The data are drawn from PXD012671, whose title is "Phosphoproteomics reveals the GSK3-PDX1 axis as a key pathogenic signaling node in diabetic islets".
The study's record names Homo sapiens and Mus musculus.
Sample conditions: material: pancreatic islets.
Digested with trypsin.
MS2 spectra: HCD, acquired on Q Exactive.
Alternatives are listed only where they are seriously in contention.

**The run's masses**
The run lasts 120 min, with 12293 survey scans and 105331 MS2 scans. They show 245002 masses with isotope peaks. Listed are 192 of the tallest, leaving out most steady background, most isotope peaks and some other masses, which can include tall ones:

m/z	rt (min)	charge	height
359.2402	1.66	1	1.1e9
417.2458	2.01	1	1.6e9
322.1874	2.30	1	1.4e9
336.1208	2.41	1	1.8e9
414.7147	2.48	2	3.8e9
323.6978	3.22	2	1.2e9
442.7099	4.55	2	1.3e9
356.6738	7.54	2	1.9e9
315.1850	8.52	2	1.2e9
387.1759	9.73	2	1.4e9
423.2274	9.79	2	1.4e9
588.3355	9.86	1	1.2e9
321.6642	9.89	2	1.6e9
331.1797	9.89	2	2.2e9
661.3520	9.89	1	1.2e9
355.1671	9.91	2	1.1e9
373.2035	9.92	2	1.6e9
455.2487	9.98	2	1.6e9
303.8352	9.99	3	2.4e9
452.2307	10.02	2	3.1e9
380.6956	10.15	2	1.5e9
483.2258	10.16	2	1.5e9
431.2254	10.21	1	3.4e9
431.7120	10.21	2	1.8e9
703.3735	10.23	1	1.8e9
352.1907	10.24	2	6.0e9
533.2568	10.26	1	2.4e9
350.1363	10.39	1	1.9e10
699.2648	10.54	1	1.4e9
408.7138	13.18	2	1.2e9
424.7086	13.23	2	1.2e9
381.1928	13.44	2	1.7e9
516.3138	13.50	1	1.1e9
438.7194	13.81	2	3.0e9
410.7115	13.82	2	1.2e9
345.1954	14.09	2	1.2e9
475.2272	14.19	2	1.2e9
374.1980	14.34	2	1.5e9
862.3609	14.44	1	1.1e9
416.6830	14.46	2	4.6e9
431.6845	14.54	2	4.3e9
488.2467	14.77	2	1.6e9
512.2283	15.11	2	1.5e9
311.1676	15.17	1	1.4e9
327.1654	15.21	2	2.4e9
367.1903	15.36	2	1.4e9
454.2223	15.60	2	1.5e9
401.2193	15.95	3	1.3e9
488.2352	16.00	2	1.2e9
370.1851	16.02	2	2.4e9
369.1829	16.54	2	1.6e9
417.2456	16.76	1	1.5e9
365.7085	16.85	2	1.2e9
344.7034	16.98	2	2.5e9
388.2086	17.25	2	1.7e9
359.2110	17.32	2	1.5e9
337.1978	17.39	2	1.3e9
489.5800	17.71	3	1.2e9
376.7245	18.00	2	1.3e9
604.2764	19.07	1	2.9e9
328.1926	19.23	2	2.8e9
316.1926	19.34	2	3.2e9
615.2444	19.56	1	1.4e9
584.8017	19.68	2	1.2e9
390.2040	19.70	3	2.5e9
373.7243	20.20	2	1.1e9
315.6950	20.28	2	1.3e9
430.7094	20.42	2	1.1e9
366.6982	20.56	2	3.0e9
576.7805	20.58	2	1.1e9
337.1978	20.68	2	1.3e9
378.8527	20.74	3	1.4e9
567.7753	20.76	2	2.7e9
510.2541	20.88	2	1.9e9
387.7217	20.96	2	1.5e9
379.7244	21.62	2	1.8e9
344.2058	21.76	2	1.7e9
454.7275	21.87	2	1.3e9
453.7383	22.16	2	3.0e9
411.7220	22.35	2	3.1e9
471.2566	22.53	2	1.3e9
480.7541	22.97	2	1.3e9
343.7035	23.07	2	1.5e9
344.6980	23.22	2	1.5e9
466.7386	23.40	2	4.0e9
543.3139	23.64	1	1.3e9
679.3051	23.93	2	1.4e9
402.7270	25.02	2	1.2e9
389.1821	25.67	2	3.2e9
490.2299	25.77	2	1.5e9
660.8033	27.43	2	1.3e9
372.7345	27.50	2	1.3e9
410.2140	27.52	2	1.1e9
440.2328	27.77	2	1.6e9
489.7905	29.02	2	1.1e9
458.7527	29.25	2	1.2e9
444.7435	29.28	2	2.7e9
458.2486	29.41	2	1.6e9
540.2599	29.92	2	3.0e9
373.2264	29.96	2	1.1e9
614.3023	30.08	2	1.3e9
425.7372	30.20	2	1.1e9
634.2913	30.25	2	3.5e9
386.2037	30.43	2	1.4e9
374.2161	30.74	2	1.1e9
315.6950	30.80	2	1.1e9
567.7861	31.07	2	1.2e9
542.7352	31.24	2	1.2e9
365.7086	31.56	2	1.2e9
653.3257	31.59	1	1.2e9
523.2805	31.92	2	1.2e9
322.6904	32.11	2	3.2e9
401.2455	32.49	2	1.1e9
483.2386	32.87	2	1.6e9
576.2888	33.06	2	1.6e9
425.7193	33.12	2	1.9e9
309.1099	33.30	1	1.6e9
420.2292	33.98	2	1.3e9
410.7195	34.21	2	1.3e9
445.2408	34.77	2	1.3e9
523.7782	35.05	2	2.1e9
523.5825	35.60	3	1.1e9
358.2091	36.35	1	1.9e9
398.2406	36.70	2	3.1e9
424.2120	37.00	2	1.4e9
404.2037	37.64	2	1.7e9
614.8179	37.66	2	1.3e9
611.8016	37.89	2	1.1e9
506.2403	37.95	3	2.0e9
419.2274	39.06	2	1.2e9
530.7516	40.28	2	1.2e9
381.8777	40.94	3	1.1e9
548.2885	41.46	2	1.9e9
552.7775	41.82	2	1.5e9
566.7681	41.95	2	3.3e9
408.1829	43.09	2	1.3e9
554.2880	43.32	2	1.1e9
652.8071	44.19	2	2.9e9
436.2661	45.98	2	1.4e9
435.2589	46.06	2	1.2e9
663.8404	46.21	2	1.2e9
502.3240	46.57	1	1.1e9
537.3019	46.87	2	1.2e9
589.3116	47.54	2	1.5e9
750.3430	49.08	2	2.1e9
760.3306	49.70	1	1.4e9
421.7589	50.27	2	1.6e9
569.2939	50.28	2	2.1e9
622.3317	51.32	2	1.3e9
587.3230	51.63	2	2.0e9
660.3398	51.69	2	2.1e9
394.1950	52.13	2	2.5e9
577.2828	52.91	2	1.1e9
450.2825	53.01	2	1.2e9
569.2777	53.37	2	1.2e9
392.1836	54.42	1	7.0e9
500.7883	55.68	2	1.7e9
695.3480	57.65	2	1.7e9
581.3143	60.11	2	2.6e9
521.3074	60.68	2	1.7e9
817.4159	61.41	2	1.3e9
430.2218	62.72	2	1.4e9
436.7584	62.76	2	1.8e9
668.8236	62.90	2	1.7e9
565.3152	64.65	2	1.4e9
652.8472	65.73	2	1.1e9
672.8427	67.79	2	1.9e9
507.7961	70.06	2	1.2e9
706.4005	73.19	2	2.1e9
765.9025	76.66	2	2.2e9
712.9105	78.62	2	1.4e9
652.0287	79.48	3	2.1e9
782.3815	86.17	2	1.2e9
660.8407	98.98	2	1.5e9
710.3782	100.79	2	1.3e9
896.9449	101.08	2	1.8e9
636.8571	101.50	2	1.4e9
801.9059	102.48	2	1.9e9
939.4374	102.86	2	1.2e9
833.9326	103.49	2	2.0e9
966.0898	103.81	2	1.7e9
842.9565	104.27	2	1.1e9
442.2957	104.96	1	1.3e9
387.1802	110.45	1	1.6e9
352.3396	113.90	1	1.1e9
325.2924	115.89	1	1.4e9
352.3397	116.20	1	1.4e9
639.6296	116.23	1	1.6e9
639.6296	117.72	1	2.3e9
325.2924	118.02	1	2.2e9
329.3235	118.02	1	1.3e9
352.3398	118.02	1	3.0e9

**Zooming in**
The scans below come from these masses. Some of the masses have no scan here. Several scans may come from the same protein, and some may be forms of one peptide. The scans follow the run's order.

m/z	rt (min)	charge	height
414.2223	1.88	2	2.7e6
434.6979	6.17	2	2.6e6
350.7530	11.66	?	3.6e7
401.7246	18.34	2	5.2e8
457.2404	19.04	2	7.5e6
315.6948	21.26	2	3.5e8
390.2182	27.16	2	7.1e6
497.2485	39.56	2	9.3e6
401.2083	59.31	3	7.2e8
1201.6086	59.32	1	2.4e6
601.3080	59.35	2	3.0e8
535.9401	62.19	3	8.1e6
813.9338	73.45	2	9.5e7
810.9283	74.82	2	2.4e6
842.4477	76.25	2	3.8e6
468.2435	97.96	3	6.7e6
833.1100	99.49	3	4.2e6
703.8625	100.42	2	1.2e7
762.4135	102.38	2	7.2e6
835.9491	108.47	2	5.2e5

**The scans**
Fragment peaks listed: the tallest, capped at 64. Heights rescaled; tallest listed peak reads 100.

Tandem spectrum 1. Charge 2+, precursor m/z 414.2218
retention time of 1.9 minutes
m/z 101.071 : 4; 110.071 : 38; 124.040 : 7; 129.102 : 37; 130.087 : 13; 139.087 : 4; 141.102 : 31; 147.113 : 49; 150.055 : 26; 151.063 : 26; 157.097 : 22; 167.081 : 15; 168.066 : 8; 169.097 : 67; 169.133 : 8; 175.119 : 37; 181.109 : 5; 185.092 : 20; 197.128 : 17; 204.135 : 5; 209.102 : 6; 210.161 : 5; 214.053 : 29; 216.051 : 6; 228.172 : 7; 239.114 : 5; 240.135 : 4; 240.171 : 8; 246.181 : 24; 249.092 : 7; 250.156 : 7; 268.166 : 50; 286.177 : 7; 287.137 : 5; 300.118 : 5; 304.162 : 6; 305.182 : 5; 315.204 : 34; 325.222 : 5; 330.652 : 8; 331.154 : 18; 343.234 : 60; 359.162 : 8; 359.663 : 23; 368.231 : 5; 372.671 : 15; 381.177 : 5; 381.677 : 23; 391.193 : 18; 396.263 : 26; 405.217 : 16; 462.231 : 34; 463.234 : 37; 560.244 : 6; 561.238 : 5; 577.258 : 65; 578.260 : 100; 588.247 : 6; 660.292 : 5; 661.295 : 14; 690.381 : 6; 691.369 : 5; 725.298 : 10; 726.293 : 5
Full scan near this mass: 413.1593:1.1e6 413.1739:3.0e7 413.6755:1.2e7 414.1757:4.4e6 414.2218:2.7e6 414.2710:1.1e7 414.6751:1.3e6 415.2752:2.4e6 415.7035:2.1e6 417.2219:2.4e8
Explained peaks: 101.07 -> immonium Q; 110.07 -> immonium H; 129.10 -> y1-H2O; 130.09 -> y1-NH3; 147.11 -> y1; 239.11 -> b2; 305.18 -> y3; 405.22 -> parent-H2O++; 690.38 -> y7
ID: HTGQVGTK 90%

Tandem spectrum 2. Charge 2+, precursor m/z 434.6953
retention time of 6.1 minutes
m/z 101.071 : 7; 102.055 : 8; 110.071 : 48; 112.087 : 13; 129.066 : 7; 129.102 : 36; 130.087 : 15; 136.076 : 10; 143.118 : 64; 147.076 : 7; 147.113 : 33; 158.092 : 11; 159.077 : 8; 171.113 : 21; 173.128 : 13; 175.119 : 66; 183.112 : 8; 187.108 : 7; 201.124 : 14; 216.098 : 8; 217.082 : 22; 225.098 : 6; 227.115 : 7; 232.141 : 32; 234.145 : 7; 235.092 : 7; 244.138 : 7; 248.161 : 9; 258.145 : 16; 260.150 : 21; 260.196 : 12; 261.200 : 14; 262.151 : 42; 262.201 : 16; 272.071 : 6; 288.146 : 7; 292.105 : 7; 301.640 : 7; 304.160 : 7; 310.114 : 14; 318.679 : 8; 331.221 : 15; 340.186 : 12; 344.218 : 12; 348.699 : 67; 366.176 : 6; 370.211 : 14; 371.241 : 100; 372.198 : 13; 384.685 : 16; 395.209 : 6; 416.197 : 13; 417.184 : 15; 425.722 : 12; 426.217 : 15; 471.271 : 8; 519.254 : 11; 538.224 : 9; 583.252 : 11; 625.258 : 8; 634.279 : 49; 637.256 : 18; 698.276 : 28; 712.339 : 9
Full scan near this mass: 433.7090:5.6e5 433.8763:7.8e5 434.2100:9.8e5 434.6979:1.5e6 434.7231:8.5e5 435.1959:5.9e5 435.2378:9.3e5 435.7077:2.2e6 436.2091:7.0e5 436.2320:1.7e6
Explained peaks: 112.09 -> immonium R-NH3; 143.12 -> a2; 158.09 -> y1-NH3; 171.11 -> b2; 175.12 -> y1; 258.15 -> a3; 519.25 -> y5-CH4SO; 583.25 -> y5; 634.28 -> y6-CH4SO; 698.28 -> y6
ID: AVDSSSM(ox)R 90%

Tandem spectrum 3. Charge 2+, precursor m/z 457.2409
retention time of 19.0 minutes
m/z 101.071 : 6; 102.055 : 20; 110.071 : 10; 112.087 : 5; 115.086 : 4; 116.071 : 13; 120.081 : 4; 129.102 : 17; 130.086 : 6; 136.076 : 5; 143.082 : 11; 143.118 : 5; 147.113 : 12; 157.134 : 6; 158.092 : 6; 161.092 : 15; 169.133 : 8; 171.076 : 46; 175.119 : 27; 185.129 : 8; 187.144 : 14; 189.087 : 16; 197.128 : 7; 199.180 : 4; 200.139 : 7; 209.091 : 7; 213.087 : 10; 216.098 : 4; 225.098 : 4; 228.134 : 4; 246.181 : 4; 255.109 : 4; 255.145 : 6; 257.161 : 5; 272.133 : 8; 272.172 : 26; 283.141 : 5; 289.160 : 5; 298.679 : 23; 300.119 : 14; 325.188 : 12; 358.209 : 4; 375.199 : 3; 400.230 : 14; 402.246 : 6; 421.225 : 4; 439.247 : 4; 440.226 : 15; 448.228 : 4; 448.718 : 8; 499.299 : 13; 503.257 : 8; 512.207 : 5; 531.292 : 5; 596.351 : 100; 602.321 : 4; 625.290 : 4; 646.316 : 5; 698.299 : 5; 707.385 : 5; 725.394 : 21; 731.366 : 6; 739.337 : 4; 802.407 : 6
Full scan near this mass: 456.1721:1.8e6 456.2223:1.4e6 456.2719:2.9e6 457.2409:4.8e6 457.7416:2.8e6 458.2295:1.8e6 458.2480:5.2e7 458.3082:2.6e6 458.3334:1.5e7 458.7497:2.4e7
Explained peaks: 101.07 -> immonium Q; 102.06 -> immonium E; 112.09 -> immonium R-NH3; 158.09 -> y1-NH3; 161.09 -> a2; 169.13 -> internal-PV-CO; 171.08 -> b2-H2O; 175.12 -> y1; 189.09 -> b2; 197.13 -> internal-PV; 200.14 -> internal-VQ-CO; 228.13 -> internal-VQ; 255.15 -> y2-NH3; 272.17 -> y2; 298.68 -> y5++; 300.12 -> b3-H2O; 325.19 -> internal-PVQ; 400.23 -> y3; 499.30 -> y4; 596.35 -> y5; 707.39 -> y6-H2O; 725.39 -> y6
ID: STEPVQPR 99%

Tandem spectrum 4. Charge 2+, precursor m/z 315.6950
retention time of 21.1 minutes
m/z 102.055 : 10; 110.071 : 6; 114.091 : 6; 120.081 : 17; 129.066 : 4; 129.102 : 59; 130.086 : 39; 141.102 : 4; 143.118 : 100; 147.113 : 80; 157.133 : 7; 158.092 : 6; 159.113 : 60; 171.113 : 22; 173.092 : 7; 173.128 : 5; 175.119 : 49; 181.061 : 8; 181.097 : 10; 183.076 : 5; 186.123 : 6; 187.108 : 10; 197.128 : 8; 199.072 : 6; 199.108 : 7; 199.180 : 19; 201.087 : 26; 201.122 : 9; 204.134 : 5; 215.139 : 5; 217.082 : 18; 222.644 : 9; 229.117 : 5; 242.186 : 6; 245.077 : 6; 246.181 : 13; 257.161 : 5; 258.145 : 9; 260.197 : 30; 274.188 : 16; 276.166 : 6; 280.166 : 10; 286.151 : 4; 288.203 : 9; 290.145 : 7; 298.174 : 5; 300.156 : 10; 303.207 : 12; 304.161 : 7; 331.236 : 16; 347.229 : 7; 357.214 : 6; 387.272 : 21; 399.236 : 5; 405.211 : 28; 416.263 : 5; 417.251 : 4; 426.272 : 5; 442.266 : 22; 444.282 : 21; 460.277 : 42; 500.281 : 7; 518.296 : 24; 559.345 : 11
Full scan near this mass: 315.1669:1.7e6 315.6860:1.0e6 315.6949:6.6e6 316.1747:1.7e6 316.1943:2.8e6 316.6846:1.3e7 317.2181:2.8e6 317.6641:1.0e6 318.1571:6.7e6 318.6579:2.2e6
Explained peaks: 114.09 -> y1-H2O; 143.12 -> a2; 171.11 -> b2; 442.27 -> b5; 460.28 -> y5
ID: VAGITGL 25%; else VAGITGI 25%
I/L variants: identical fragment masses.

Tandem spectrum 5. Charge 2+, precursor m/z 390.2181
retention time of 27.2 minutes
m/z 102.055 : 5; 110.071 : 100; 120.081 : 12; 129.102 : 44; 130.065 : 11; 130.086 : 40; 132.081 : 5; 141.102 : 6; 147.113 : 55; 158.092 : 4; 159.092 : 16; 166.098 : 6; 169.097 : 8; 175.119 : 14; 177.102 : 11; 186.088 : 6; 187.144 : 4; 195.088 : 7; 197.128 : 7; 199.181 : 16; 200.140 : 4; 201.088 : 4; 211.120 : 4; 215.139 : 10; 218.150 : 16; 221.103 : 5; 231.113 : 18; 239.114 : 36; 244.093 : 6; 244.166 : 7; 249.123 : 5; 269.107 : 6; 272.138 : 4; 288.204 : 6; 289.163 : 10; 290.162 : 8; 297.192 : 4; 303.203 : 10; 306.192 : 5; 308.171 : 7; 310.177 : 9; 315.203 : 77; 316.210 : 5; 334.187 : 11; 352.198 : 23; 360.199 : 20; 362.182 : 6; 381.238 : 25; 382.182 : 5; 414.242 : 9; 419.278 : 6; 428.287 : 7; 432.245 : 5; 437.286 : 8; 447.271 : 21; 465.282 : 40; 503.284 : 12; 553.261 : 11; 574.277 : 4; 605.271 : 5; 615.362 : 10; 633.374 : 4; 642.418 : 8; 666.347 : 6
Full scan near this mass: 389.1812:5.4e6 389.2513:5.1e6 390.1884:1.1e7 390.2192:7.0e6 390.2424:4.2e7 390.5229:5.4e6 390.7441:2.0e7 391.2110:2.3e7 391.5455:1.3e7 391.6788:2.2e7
Explained peaks: 102.06 -> immonium E; 129.10 -> y1-H2O; 130.09 -> y1-NH3; 147.11 -> y1; 199.18 -> a2; 310.18 -> y2; 553.26 -> y5; 666.35 -> y6
ID: LLGEGYK 45%

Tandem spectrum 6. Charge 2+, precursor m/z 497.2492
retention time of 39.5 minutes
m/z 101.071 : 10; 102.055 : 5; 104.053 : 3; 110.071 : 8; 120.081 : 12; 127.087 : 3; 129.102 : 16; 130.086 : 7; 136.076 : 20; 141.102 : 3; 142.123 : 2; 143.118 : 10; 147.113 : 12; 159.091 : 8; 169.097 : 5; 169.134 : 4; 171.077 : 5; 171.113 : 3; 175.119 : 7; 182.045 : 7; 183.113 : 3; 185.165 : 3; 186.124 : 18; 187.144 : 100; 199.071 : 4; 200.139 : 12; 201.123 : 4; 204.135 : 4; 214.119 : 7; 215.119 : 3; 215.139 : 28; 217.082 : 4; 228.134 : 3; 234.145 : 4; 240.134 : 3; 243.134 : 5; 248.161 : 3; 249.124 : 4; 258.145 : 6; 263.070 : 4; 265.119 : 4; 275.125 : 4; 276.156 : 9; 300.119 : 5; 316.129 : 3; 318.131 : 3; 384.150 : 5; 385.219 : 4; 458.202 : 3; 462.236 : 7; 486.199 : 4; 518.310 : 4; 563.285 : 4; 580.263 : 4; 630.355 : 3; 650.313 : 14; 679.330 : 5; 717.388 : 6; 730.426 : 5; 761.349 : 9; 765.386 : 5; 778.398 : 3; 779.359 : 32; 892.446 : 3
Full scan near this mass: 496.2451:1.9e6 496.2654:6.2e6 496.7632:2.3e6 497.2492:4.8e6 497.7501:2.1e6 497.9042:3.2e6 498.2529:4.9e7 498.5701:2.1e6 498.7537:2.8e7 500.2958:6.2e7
Explained peaks: 102.06 -> immonium E; 129.10 -> y1-H2O; 130.09 -> y1-NH3; 147.11 -> y1; 159.09 -> immonium W; 187.14 -> a2; 199.07 -> internal-ES-H2O; 215.14 -> b2; 217.08 -> internal-ES; 243.13 -> internal-LE; 258.15 -> y2-H2O; 276.16 -> y2; 300.12 -> internal-EST-H2O; 316.13 -> internal-WE; 318.13 -> internal-EST; 462.24 -> y3; 563.29 -> y4; 650.31 -> y5; 761.35 -> y6-H2O; 779.36 -> y6; 892.45 -> y7
ID: TLESTWEK 99%

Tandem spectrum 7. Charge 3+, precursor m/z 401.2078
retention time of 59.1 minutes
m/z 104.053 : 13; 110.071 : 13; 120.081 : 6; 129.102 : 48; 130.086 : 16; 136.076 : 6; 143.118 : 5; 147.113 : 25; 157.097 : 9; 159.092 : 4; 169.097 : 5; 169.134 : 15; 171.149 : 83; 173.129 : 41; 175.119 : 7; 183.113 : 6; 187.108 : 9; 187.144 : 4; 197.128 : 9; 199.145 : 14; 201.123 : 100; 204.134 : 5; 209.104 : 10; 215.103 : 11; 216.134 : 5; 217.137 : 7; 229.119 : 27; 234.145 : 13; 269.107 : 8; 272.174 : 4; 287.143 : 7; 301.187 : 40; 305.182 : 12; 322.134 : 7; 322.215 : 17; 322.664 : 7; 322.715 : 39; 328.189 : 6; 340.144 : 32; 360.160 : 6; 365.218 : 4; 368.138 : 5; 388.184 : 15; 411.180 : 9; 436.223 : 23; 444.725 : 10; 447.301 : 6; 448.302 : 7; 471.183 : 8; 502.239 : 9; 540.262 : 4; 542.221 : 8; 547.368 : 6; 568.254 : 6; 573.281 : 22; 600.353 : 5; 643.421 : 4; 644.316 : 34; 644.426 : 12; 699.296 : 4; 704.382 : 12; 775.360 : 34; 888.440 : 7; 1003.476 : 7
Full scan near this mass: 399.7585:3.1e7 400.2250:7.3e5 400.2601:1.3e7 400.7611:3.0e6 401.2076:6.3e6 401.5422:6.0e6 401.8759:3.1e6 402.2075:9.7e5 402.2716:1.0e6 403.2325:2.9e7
Explained peaks: 104.05 -> immonium M; 110.07 -> immonium H; 129.10 -> y1-H2O; 130.09 -> y1-NH3; 147.11 -> y1; 171.15 -> a2; 199.15 -> b2; 216.13 -> y2-H2O; 234.15 -> y2; 287.14 -> y5++; 305.18 -> y3; 322.66 -> y6++; 328.19 -> internal-VDL; 340.14 -> internal-MAH; 360.16 -> internal-DLM; 388.18 -> y7++; 411.18 -> internal-AHMA; 436.22 -> y4; 444.73 -> y8++; 471.18 -> internal-MAHM; 502.24 -> y9++; 573.28 -> y5; 644.32 -> y6; 775.36 -> y7; 888.44 -> y8; 1003.48 -> y9
ID: VVDLMAHMASK 99%

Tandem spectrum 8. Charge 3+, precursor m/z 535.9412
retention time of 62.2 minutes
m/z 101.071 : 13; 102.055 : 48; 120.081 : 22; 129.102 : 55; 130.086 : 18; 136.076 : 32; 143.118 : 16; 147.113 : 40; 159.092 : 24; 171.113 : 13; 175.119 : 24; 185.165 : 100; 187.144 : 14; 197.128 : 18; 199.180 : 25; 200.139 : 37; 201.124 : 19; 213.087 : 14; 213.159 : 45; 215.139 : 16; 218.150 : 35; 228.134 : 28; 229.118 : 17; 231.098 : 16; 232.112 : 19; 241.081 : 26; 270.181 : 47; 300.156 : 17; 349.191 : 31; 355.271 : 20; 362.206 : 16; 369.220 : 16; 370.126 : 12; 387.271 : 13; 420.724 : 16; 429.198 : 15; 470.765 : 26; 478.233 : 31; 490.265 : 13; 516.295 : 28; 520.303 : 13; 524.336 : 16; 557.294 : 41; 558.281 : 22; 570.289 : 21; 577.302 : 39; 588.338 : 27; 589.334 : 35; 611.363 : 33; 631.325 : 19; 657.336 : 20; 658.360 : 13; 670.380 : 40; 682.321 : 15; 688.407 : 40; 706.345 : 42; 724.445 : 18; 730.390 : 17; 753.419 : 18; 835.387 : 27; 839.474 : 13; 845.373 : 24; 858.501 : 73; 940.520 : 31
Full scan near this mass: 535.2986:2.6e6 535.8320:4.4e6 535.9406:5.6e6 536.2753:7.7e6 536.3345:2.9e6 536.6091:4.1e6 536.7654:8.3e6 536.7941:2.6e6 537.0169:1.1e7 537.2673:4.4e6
Explained peaks: 102.06 -> immonium E; 129.10 -> y1-H2O; 130.09 -> y1-NH3; 147.11 -> y1; 200.14 -> y2-H2O; 201.12 -> y2-NH3; 218.15 -> y2; 300.16 -> internal-LEG; 349.19 -> y3; 429.20 -> internal-LEGE; 478.23 -> y4; 557.29 -> b5; 577.30 -> y5; 670.38 -> b6; 706.35 -> y6; 753.42 -> b7-H2O; 835.39 -> y7
ID: KLEGELTEEVEMAK 99%
Likely also present: KPTDGASSSNC(cam)VTDISHLVR, 4+, precursor 536.77. Ions: 175.12 -> y1; 387.27 -> y3; 570.29 -> b6; 611.36 -> y5; 724.45 -> y6; 839.47 -> y7; 940.52 -> y8

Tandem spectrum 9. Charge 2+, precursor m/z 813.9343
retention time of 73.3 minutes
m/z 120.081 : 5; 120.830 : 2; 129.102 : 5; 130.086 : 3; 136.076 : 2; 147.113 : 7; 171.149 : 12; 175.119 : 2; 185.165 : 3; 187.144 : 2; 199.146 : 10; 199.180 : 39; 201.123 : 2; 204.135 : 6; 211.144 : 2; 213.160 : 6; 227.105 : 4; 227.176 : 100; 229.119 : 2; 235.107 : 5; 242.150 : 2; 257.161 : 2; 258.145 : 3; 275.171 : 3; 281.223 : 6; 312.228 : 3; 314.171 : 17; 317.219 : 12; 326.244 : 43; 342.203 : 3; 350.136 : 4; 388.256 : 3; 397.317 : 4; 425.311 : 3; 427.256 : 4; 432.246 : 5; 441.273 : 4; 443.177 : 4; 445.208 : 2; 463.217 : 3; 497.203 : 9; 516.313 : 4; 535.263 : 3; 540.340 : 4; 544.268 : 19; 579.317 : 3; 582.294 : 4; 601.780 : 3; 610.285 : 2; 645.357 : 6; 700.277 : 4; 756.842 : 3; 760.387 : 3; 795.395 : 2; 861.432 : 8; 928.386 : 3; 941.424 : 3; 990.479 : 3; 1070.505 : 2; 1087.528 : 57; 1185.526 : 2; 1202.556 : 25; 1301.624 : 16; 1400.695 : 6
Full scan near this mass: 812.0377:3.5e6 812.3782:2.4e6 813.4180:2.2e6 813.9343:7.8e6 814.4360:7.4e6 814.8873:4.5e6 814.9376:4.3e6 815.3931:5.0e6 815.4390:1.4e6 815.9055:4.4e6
Explained peaks: 129.10 -> y1-H2O; 130.09 -> y1-NH3; 147.11 -> y1; 171.15 -> internal-VV-CO; 185.17 -> internal-LV-CO; 199.15 -> internal-VV; 199.18 -> a2; 213.16 -> internal-LV; 227.18 -> b2; 242.15 -> internal-QL; 257.16 -> y2-H2O; 258.15 -> y2-NH3; 275.17 -> y2; 312.23 -> internal-LVV; 314.17 -> internal-VVD; 326.24 -> b3; 388.26 -> y3; 397.32 -> a4; 425.31 -> b4; 427.26 -> internal-LVVD; 443.18 -> internal-DPET; 516.31 -> y4; 535.26 -> y9-H2O++; 540.34 -> b5; 544.27 -> y9++; 601.78 -> y10++; 645.36 -> y5; 700.28 -> internal-PETDEQ; 760.39 -> y6; 861.43 -> y7; 990.48 -> y8; 1070.51 -> y9-NH3; 1087.53 -> y9; 1185.53 -> y10-NH3; 1202.56 -> y10; 1301.62 -> y11; 1400.70 -> y12
ID: LLVVDPETDEQLQK 99%

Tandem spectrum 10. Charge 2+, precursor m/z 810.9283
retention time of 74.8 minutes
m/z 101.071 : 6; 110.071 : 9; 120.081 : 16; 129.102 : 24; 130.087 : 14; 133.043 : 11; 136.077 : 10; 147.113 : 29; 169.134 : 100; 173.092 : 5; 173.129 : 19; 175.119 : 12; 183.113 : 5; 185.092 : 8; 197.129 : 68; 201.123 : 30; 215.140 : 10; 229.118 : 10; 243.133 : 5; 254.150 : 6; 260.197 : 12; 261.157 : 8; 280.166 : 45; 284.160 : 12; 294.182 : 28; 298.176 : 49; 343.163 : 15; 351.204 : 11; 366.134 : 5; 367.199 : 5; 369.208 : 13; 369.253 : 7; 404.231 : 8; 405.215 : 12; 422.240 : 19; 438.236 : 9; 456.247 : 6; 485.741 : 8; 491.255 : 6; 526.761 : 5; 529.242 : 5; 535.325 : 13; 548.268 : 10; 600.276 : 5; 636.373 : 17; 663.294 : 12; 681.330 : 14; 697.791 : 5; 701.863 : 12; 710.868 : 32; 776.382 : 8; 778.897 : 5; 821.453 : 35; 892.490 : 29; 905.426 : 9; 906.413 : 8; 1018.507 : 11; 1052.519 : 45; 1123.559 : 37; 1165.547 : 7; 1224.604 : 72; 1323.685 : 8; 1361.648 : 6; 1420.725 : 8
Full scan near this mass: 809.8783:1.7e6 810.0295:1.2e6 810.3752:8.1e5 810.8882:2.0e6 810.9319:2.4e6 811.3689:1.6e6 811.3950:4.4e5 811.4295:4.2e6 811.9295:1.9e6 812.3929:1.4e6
Explained peaks: 101.07 -> immonium Q; 120.08 -> immonium F; 129.10 -> y1-H2O; 130.09 -> y1-NH3; 133.04 -> immonium C(cam); 147.11 -> y1; 169.13 -> internal-PV-CO; 173.09 -> internal-TA; 173.13 -> a2; 183.11 -> b2-H2O; 185.09 -> internal-SP; 197.13 -> internal-PV; 201.12 -> b2; 215.14 -> internal-TL; 280.17 -> b3-H2O; 284.16 -> internal-SPV; 294.18 -> y2; 298.18 -> b3; 404.23 -> y3-H2O; 405.22 -> y3-NH3; 422.24 -> y3; 438.24 -> y8-NH3++; 526.76 -> y9++; 529.24 -> internal-PVTAC(cam); 535.33 -> y4; 636.37 -> y5; 701.86 -> y13-H2O++; 710.87 -> y13++; 821.45 -> y7; 892.49 -> y8; 1052.52 -> y9; 1123.56 -> y10; 1224.60 -> y11; 1323.69 -> y12; 1420.73 -> y13
ID: LSPVTAC(cam)AGQTLQFK 99%
Likely also present: LDNLM(ox)LELDGTENK, 2+, precursor 810.89. Ions: 229.12 -> b2; 261.16 -> y2; 343.16 -> b3; 456.25 -> b4; 548.27 -> y5; 663.29 -> y6; 776.38 -> y7; 905.43 -> y8; 1018.51 -> y9; 1165.55 -> y10

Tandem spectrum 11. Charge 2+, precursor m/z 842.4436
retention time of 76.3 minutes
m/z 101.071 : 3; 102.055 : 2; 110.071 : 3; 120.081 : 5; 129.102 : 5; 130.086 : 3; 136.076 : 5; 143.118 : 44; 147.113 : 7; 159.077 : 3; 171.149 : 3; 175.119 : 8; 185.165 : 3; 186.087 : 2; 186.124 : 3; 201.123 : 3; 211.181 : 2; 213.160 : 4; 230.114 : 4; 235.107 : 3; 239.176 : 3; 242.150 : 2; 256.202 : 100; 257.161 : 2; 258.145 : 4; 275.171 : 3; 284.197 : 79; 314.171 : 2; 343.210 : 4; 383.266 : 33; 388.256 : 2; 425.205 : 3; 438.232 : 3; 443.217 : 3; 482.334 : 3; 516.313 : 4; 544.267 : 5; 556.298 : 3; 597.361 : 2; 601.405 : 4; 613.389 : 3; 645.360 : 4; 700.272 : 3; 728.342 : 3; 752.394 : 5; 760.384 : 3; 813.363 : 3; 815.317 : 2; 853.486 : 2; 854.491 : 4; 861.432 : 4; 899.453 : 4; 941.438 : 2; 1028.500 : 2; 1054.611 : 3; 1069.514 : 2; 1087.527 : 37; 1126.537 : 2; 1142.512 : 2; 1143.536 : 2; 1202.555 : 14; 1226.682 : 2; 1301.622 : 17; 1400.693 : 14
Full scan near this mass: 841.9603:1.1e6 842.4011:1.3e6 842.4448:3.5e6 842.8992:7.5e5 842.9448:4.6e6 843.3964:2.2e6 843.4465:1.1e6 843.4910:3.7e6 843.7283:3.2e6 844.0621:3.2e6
Against scan 9, this peptide measures about 57.02 Da heavier. Recurring here: that scan's y5, y6, y7, y9, y9++, y10, y11 and y12. Shifted by that mass: scan 9's b2 to 284.20, b3 to 383.27, b4 to 482.33, b5 to 597.36.
Explained peaks: 101.07 -> immonium Q; 102.06 -> immonium E; 129.10 -> y1-H2O; 130.09 -> y1-NH3; 143.12 -> a1; 147.11 -> y1; 185.17 -> internal-LV-CO; 213.16 -> internal-LV; 242.15 -> internal-QL; 256.20 -> a2; 257.16 -> y2-H2O; 258.15 -> y2-NH3; 275.17 -> y2; 284.20 -> b2; 314.17 -> internal-VVD; 383.27 -> b3; 388.26 -> y3; 482.33 -> b4; 516.31 -> y4; 544.27 -> y9++; 597.36 -> b5; 645.36 -> y5; 760.38 -> y6; 861.43 -> y7; 1069.51 -> y9-H2O; 1087.53 -> y9; 1202.56 -> y10; 1301.62 -> y11; 1400.69 -> y12
ID: (cam)-LLVVDPETDEQLQK 65%

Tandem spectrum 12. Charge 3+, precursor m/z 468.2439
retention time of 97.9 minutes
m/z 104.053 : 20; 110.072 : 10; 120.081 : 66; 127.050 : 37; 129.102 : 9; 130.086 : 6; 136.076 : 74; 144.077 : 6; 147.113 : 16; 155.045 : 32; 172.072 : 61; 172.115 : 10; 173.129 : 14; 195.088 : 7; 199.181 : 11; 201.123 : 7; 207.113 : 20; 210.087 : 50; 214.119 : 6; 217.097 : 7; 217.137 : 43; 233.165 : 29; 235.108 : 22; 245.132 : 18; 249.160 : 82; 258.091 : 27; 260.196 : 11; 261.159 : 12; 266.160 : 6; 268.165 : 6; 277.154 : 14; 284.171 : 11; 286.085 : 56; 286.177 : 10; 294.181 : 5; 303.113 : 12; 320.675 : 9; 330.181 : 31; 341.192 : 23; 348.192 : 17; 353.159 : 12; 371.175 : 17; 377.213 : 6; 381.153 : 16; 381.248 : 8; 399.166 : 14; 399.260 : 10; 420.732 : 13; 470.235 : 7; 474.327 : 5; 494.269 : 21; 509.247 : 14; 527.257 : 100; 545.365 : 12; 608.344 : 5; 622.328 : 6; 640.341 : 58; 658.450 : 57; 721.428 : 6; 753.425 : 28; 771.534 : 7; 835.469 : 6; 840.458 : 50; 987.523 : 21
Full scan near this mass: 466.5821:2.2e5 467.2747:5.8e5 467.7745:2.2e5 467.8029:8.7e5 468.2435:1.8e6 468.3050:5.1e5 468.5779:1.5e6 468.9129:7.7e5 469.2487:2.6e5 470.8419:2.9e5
Explained peaks: 104.05 -> immonium M; 110.07 -> immonium H; 120.08 -> immonium F; 129.10 -> y1-H2O; 130.09 -> y1-NH3; 144.08 -> a2; 147.11 -> y1; 155.05 -> b2-NH3; 172.07 -> b2; 173.13 -> internal-SL-CO; 195.09 -> internal-GH; 201.12 -> internal-SL; 207.11 -> internal-FS-CO; 217.10 -> internal-FS-H2O; 217.14 -> internal-ML-CO; 233.17 -> internal-LF-CO; 235.11 -> internal-FS; 245.13 -> internal-ML; 261.16 -> internal-LF; 266.16 -> y2-H2O; 284.17 -> y2; 286.09 -> b3-NH3; 303.11 -> b3; 320.68 -> y6++; 330.18 -> internal-LFS-H2O; 341.19 -> y3; 348.19 -> internal-LFS; 377.21 -> y7++; 381.15 -> internal-GEGH; 399.17 -> b4-NH3; 420.73 -> y8++; 470.24 -> y4; 494.27 -> y9++; 509.25 -> y5-H2O; 527.26 -> y5; 622.33 -> y6-H2O; 640.34 -> y6; 753.43 -> y7; 840.46 -> y8; 987.52 -> y9
ID: GNMLFSLIGEGHK 99%

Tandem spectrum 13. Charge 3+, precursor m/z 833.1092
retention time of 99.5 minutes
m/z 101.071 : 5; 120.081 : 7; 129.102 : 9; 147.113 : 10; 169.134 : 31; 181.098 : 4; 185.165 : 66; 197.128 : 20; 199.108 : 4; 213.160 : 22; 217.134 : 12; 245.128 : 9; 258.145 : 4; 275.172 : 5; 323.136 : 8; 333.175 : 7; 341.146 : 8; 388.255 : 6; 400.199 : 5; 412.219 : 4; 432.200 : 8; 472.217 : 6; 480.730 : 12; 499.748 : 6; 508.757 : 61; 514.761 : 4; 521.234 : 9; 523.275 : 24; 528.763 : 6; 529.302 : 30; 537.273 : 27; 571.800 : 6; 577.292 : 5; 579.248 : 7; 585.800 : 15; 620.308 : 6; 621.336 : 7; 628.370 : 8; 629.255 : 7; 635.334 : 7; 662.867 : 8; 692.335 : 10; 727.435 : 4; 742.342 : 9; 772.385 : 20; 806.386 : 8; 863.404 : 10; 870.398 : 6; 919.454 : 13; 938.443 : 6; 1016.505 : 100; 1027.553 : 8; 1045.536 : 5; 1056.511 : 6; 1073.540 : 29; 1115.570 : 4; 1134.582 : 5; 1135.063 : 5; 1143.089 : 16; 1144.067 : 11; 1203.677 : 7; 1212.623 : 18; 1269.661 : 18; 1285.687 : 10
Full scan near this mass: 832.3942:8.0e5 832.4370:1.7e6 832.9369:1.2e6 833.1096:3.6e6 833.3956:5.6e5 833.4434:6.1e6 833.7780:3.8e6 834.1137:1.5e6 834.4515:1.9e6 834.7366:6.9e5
Explained peaks: 101.07 -> immonium Q; 120.08 -> immonium F; 129.10 -> y1-H2O; 147.11 -> y1; 169.13 -> internal-PV-CO; 185.17 -> a2; 197.13 -> internal-PV; 213.16 -> b2; 217.13 -> internal-PF-CO; 245.13 -> internal-PF; 258.15 -> y2-NH3; 275.17 -> y2; 388.26 -> y3; 499.75 -> y9-H2O++; 508.76 -> y9++; 629.26 -> internal-PFTN(-nh3)GE; 692.34 -> internal-PSQEHL; 772.39 -> y7; 919.45 -> y8; 1016.51 -> y9; 1115.57 -> y10; 1143.09 -> y21++; 1212.62 -> y11; 1285.69 -> b12
ID: VIPSQEHLNGPLPVPFTN(-nh3)GEIQK 35%

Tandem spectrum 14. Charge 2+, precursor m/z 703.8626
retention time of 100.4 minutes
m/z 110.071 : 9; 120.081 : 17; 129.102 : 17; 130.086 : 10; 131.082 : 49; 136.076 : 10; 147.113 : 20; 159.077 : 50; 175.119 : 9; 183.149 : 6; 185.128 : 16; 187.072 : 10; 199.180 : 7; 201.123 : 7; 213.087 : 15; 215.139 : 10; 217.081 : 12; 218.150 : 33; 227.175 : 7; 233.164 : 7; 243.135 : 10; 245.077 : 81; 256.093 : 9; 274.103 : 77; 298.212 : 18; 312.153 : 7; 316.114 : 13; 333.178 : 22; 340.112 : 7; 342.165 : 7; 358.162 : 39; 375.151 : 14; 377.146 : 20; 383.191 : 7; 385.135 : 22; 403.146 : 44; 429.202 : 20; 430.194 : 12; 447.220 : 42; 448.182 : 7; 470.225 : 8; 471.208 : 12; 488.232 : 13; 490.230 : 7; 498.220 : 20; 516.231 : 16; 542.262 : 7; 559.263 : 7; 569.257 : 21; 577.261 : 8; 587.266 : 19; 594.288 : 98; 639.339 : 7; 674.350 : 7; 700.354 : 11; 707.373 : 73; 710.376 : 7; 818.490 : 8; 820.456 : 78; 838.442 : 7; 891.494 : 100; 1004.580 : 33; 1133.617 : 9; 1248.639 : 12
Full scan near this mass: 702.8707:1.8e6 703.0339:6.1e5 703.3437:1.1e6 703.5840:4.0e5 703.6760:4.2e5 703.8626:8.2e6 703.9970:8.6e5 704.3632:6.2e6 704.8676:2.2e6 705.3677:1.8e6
Explained peaks: 120.08 -> immonium F; 129.10 -> y1-H2O; 130.09 -> y1-NH3; 131.08 -> a2; 147.11 -> y1; 159.08 -> b2; 185.13 -> internal-LA; 201.12 -> y2-NH3; 215.14 -> internal-EL-CO; 217.08 -> internal-TD; 218.15 -> y2; 243.14 -> internal-EL; 245.08 -> internal-DE; 256.09 -> b3-H2O; 274.10 -> b3; 358.16 -> internal-DEL; 375.15 -> a4; 385.14 -> b4-H2O; 403.15 -> b4; 429.20 -> internal-DELA; 488.23 -> a5; 490.23 -> internal-FNEV; 498.22 -> b5-H2O; 516.23 -> b5; 569.26 -> b6-H2O; 587.27 -> b6; 820.46 -> y7; 891.49 -> y8; 1004.58 -> y9; 1133.62 -> y10; 1248.64 -> y11
ID: GTDELAFNEVLAK 99%

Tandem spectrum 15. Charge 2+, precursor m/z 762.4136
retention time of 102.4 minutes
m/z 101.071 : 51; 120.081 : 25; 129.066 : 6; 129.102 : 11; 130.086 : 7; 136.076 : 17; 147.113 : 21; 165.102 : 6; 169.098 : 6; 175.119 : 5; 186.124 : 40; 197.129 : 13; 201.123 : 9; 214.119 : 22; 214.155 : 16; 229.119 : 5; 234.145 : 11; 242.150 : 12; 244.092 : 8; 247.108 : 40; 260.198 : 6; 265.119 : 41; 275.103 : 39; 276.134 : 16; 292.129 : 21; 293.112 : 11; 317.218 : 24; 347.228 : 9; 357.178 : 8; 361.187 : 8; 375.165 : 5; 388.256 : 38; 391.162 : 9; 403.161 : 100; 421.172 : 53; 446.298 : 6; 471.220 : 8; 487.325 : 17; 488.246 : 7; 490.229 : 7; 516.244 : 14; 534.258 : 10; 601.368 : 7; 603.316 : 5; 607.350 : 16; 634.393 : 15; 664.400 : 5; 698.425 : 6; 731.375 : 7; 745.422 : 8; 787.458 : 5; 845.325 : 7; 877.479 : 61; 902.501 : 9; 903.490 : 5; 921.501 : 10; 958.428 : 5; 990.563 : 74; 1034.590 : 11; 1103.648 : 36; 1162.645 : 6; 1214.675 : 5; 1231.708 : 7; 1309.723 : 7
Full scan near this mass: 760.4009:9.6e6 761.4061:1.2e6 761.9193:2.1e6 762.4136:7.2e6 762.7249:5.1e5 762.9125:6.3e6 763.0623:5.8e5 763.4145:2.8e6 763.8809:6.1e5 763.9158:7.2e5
Explained peaks: 101.07 -> immonium Q; 120.08 -> immonium F; 129.10 -> y1-H2O; 130.09 -> y1-NH3; 147.11 -> y1; 186.12 -> a2; 214.12 -> b2; 234.15 -> y2; 347.23 -> y3; 361.19 -> b3; 446.30 -> y4; 664.40 -> y6; 731.38 -> b6; 903.49 -> y8-H2O; 921.50 -> y8; 1034.59 -> y9; 1162.65 -> y10; 1309.72 -> y11
ID: NVFQLEQAFVLSK with an M+1 precursor 75%; else NVFQ(deam)LEQAFVLSK 10%

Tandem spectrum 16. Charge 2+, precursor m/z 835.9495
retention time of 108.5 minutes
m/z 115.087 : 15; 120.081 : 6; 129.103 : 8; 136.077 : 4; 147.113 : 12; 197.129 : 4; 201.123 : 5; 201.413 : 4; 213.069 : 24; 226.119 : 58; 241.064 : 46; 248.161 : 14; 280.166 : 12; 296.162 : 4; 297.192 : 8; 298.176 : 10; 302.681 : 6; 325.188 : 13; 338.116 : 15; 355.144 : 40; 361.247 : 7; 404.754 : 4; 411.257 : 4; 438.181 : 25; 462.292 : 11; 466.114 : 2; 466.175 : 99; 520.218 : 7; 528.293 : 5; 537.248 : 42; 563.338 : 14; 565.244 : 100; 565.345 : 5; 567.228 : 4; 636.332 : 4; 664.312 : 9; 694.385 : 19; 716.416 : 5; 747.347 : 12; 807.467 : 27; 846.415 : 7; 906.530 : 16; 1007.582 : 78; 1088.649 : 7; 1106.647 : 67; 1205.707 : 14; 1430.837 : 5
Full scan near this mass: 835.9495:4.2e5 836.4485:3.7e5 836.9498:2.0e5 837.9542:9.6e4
Explained peaks: 129.10 -> y1-H2O; 147.11 -> y1; 201.12 -> internal-VT; 213.07 -> a2; 226.12 -> internal-PQ; 241.06 -> b2; 248.16 -> y2; 325.19 -> internal-PQV; 338.12 -> b3; 361.25 -> y3; 438.18 -> a4; 462.29 -> y4; 466.18 -> b4; 537.25 -> a5; 563.34 -> y5; 565.24 -> b5; 664.31 -> b6; 694.39 -> y6; 747.35 -> b7-H2O; 807.47 -> y7; 846.42 -> b8-H2O; 906.53 -> y8; 1007.58 -> y9; 1088.65 -> y10-H2O; 1106.65 -> y10; 1205.71 -> y11; 1430.84 -> y13
ID: C(pyrocam)PPQVVTVLMTTLTK 75%

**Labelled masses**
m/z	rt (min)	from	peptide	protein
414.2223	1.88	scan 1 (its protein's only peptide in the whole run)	HTGQVGTK	EIF2AK3 (rests on one peptide)
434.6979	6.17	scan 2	AVDSSSM(ox)R	TCERG1
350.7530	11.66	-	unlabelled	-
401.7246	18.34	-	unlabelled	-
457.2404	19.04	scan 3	STEPVQPR	SYT13
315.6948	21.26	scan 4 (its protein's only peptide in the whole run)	VAGITGL (only a guess)	MAP4K1 (or a close relative), if the peptide is right (rests on one peptide)
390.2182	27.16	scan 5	LLGEGYK (only a guess)	-
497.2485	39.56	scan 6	TLESTWEK	TCERG1
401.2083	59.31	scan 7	VVDLMAHMASK	GAPDH
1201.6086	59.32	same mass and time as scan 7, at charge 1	VVDLMAHMASK	GAPDH
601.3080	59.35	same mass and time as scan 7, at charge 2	VVDLMAHMASK	GAPDH
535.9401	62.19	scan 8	KLEGELTEEVEMAK	SMC1A
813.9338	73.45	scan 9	LLVVDPETDEQLQK	NHERF1
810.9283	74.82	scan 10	LSPVTAC(cam)AGQTLQFK	NHLRC2
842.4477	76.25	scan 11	(cam)-LLVVDPETDEQLQK (uncertain)	NHERF1, if the peptide is right
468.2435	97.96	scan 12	GNMLFSLIGEGHK	NHLRC2
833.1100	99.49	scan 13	VIPSQEHLNGPLPVPFTN(-nh3)GEIQK (only a guess)	NHERF1, if the peptide is right
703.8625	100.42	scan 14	GTDELAFNEVLAK	ANXA13
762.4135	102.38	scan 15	NVFQLEQAFVLSK with an M+1 precursor (modification uncertain)	NAGLU
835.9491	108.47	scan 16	C(pyrocam)PPQVVTVLMTTLTK (uncertain)	AP5Z1, if the peptide is right

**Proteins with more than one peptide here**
- Scans 2 and 6: 2 peptides of Transcription elongation regulator 1 (TCERG1, O14776). These scans cover residues 452-459 and 829-836 of its 1098 residues.
- Scans 10 and 12: 2 peptides of NHL repeat-containing protein 2 (NHLRC2, Q8NBF2). These scans cover residues 172-184 and 603-617 of its 726 residues.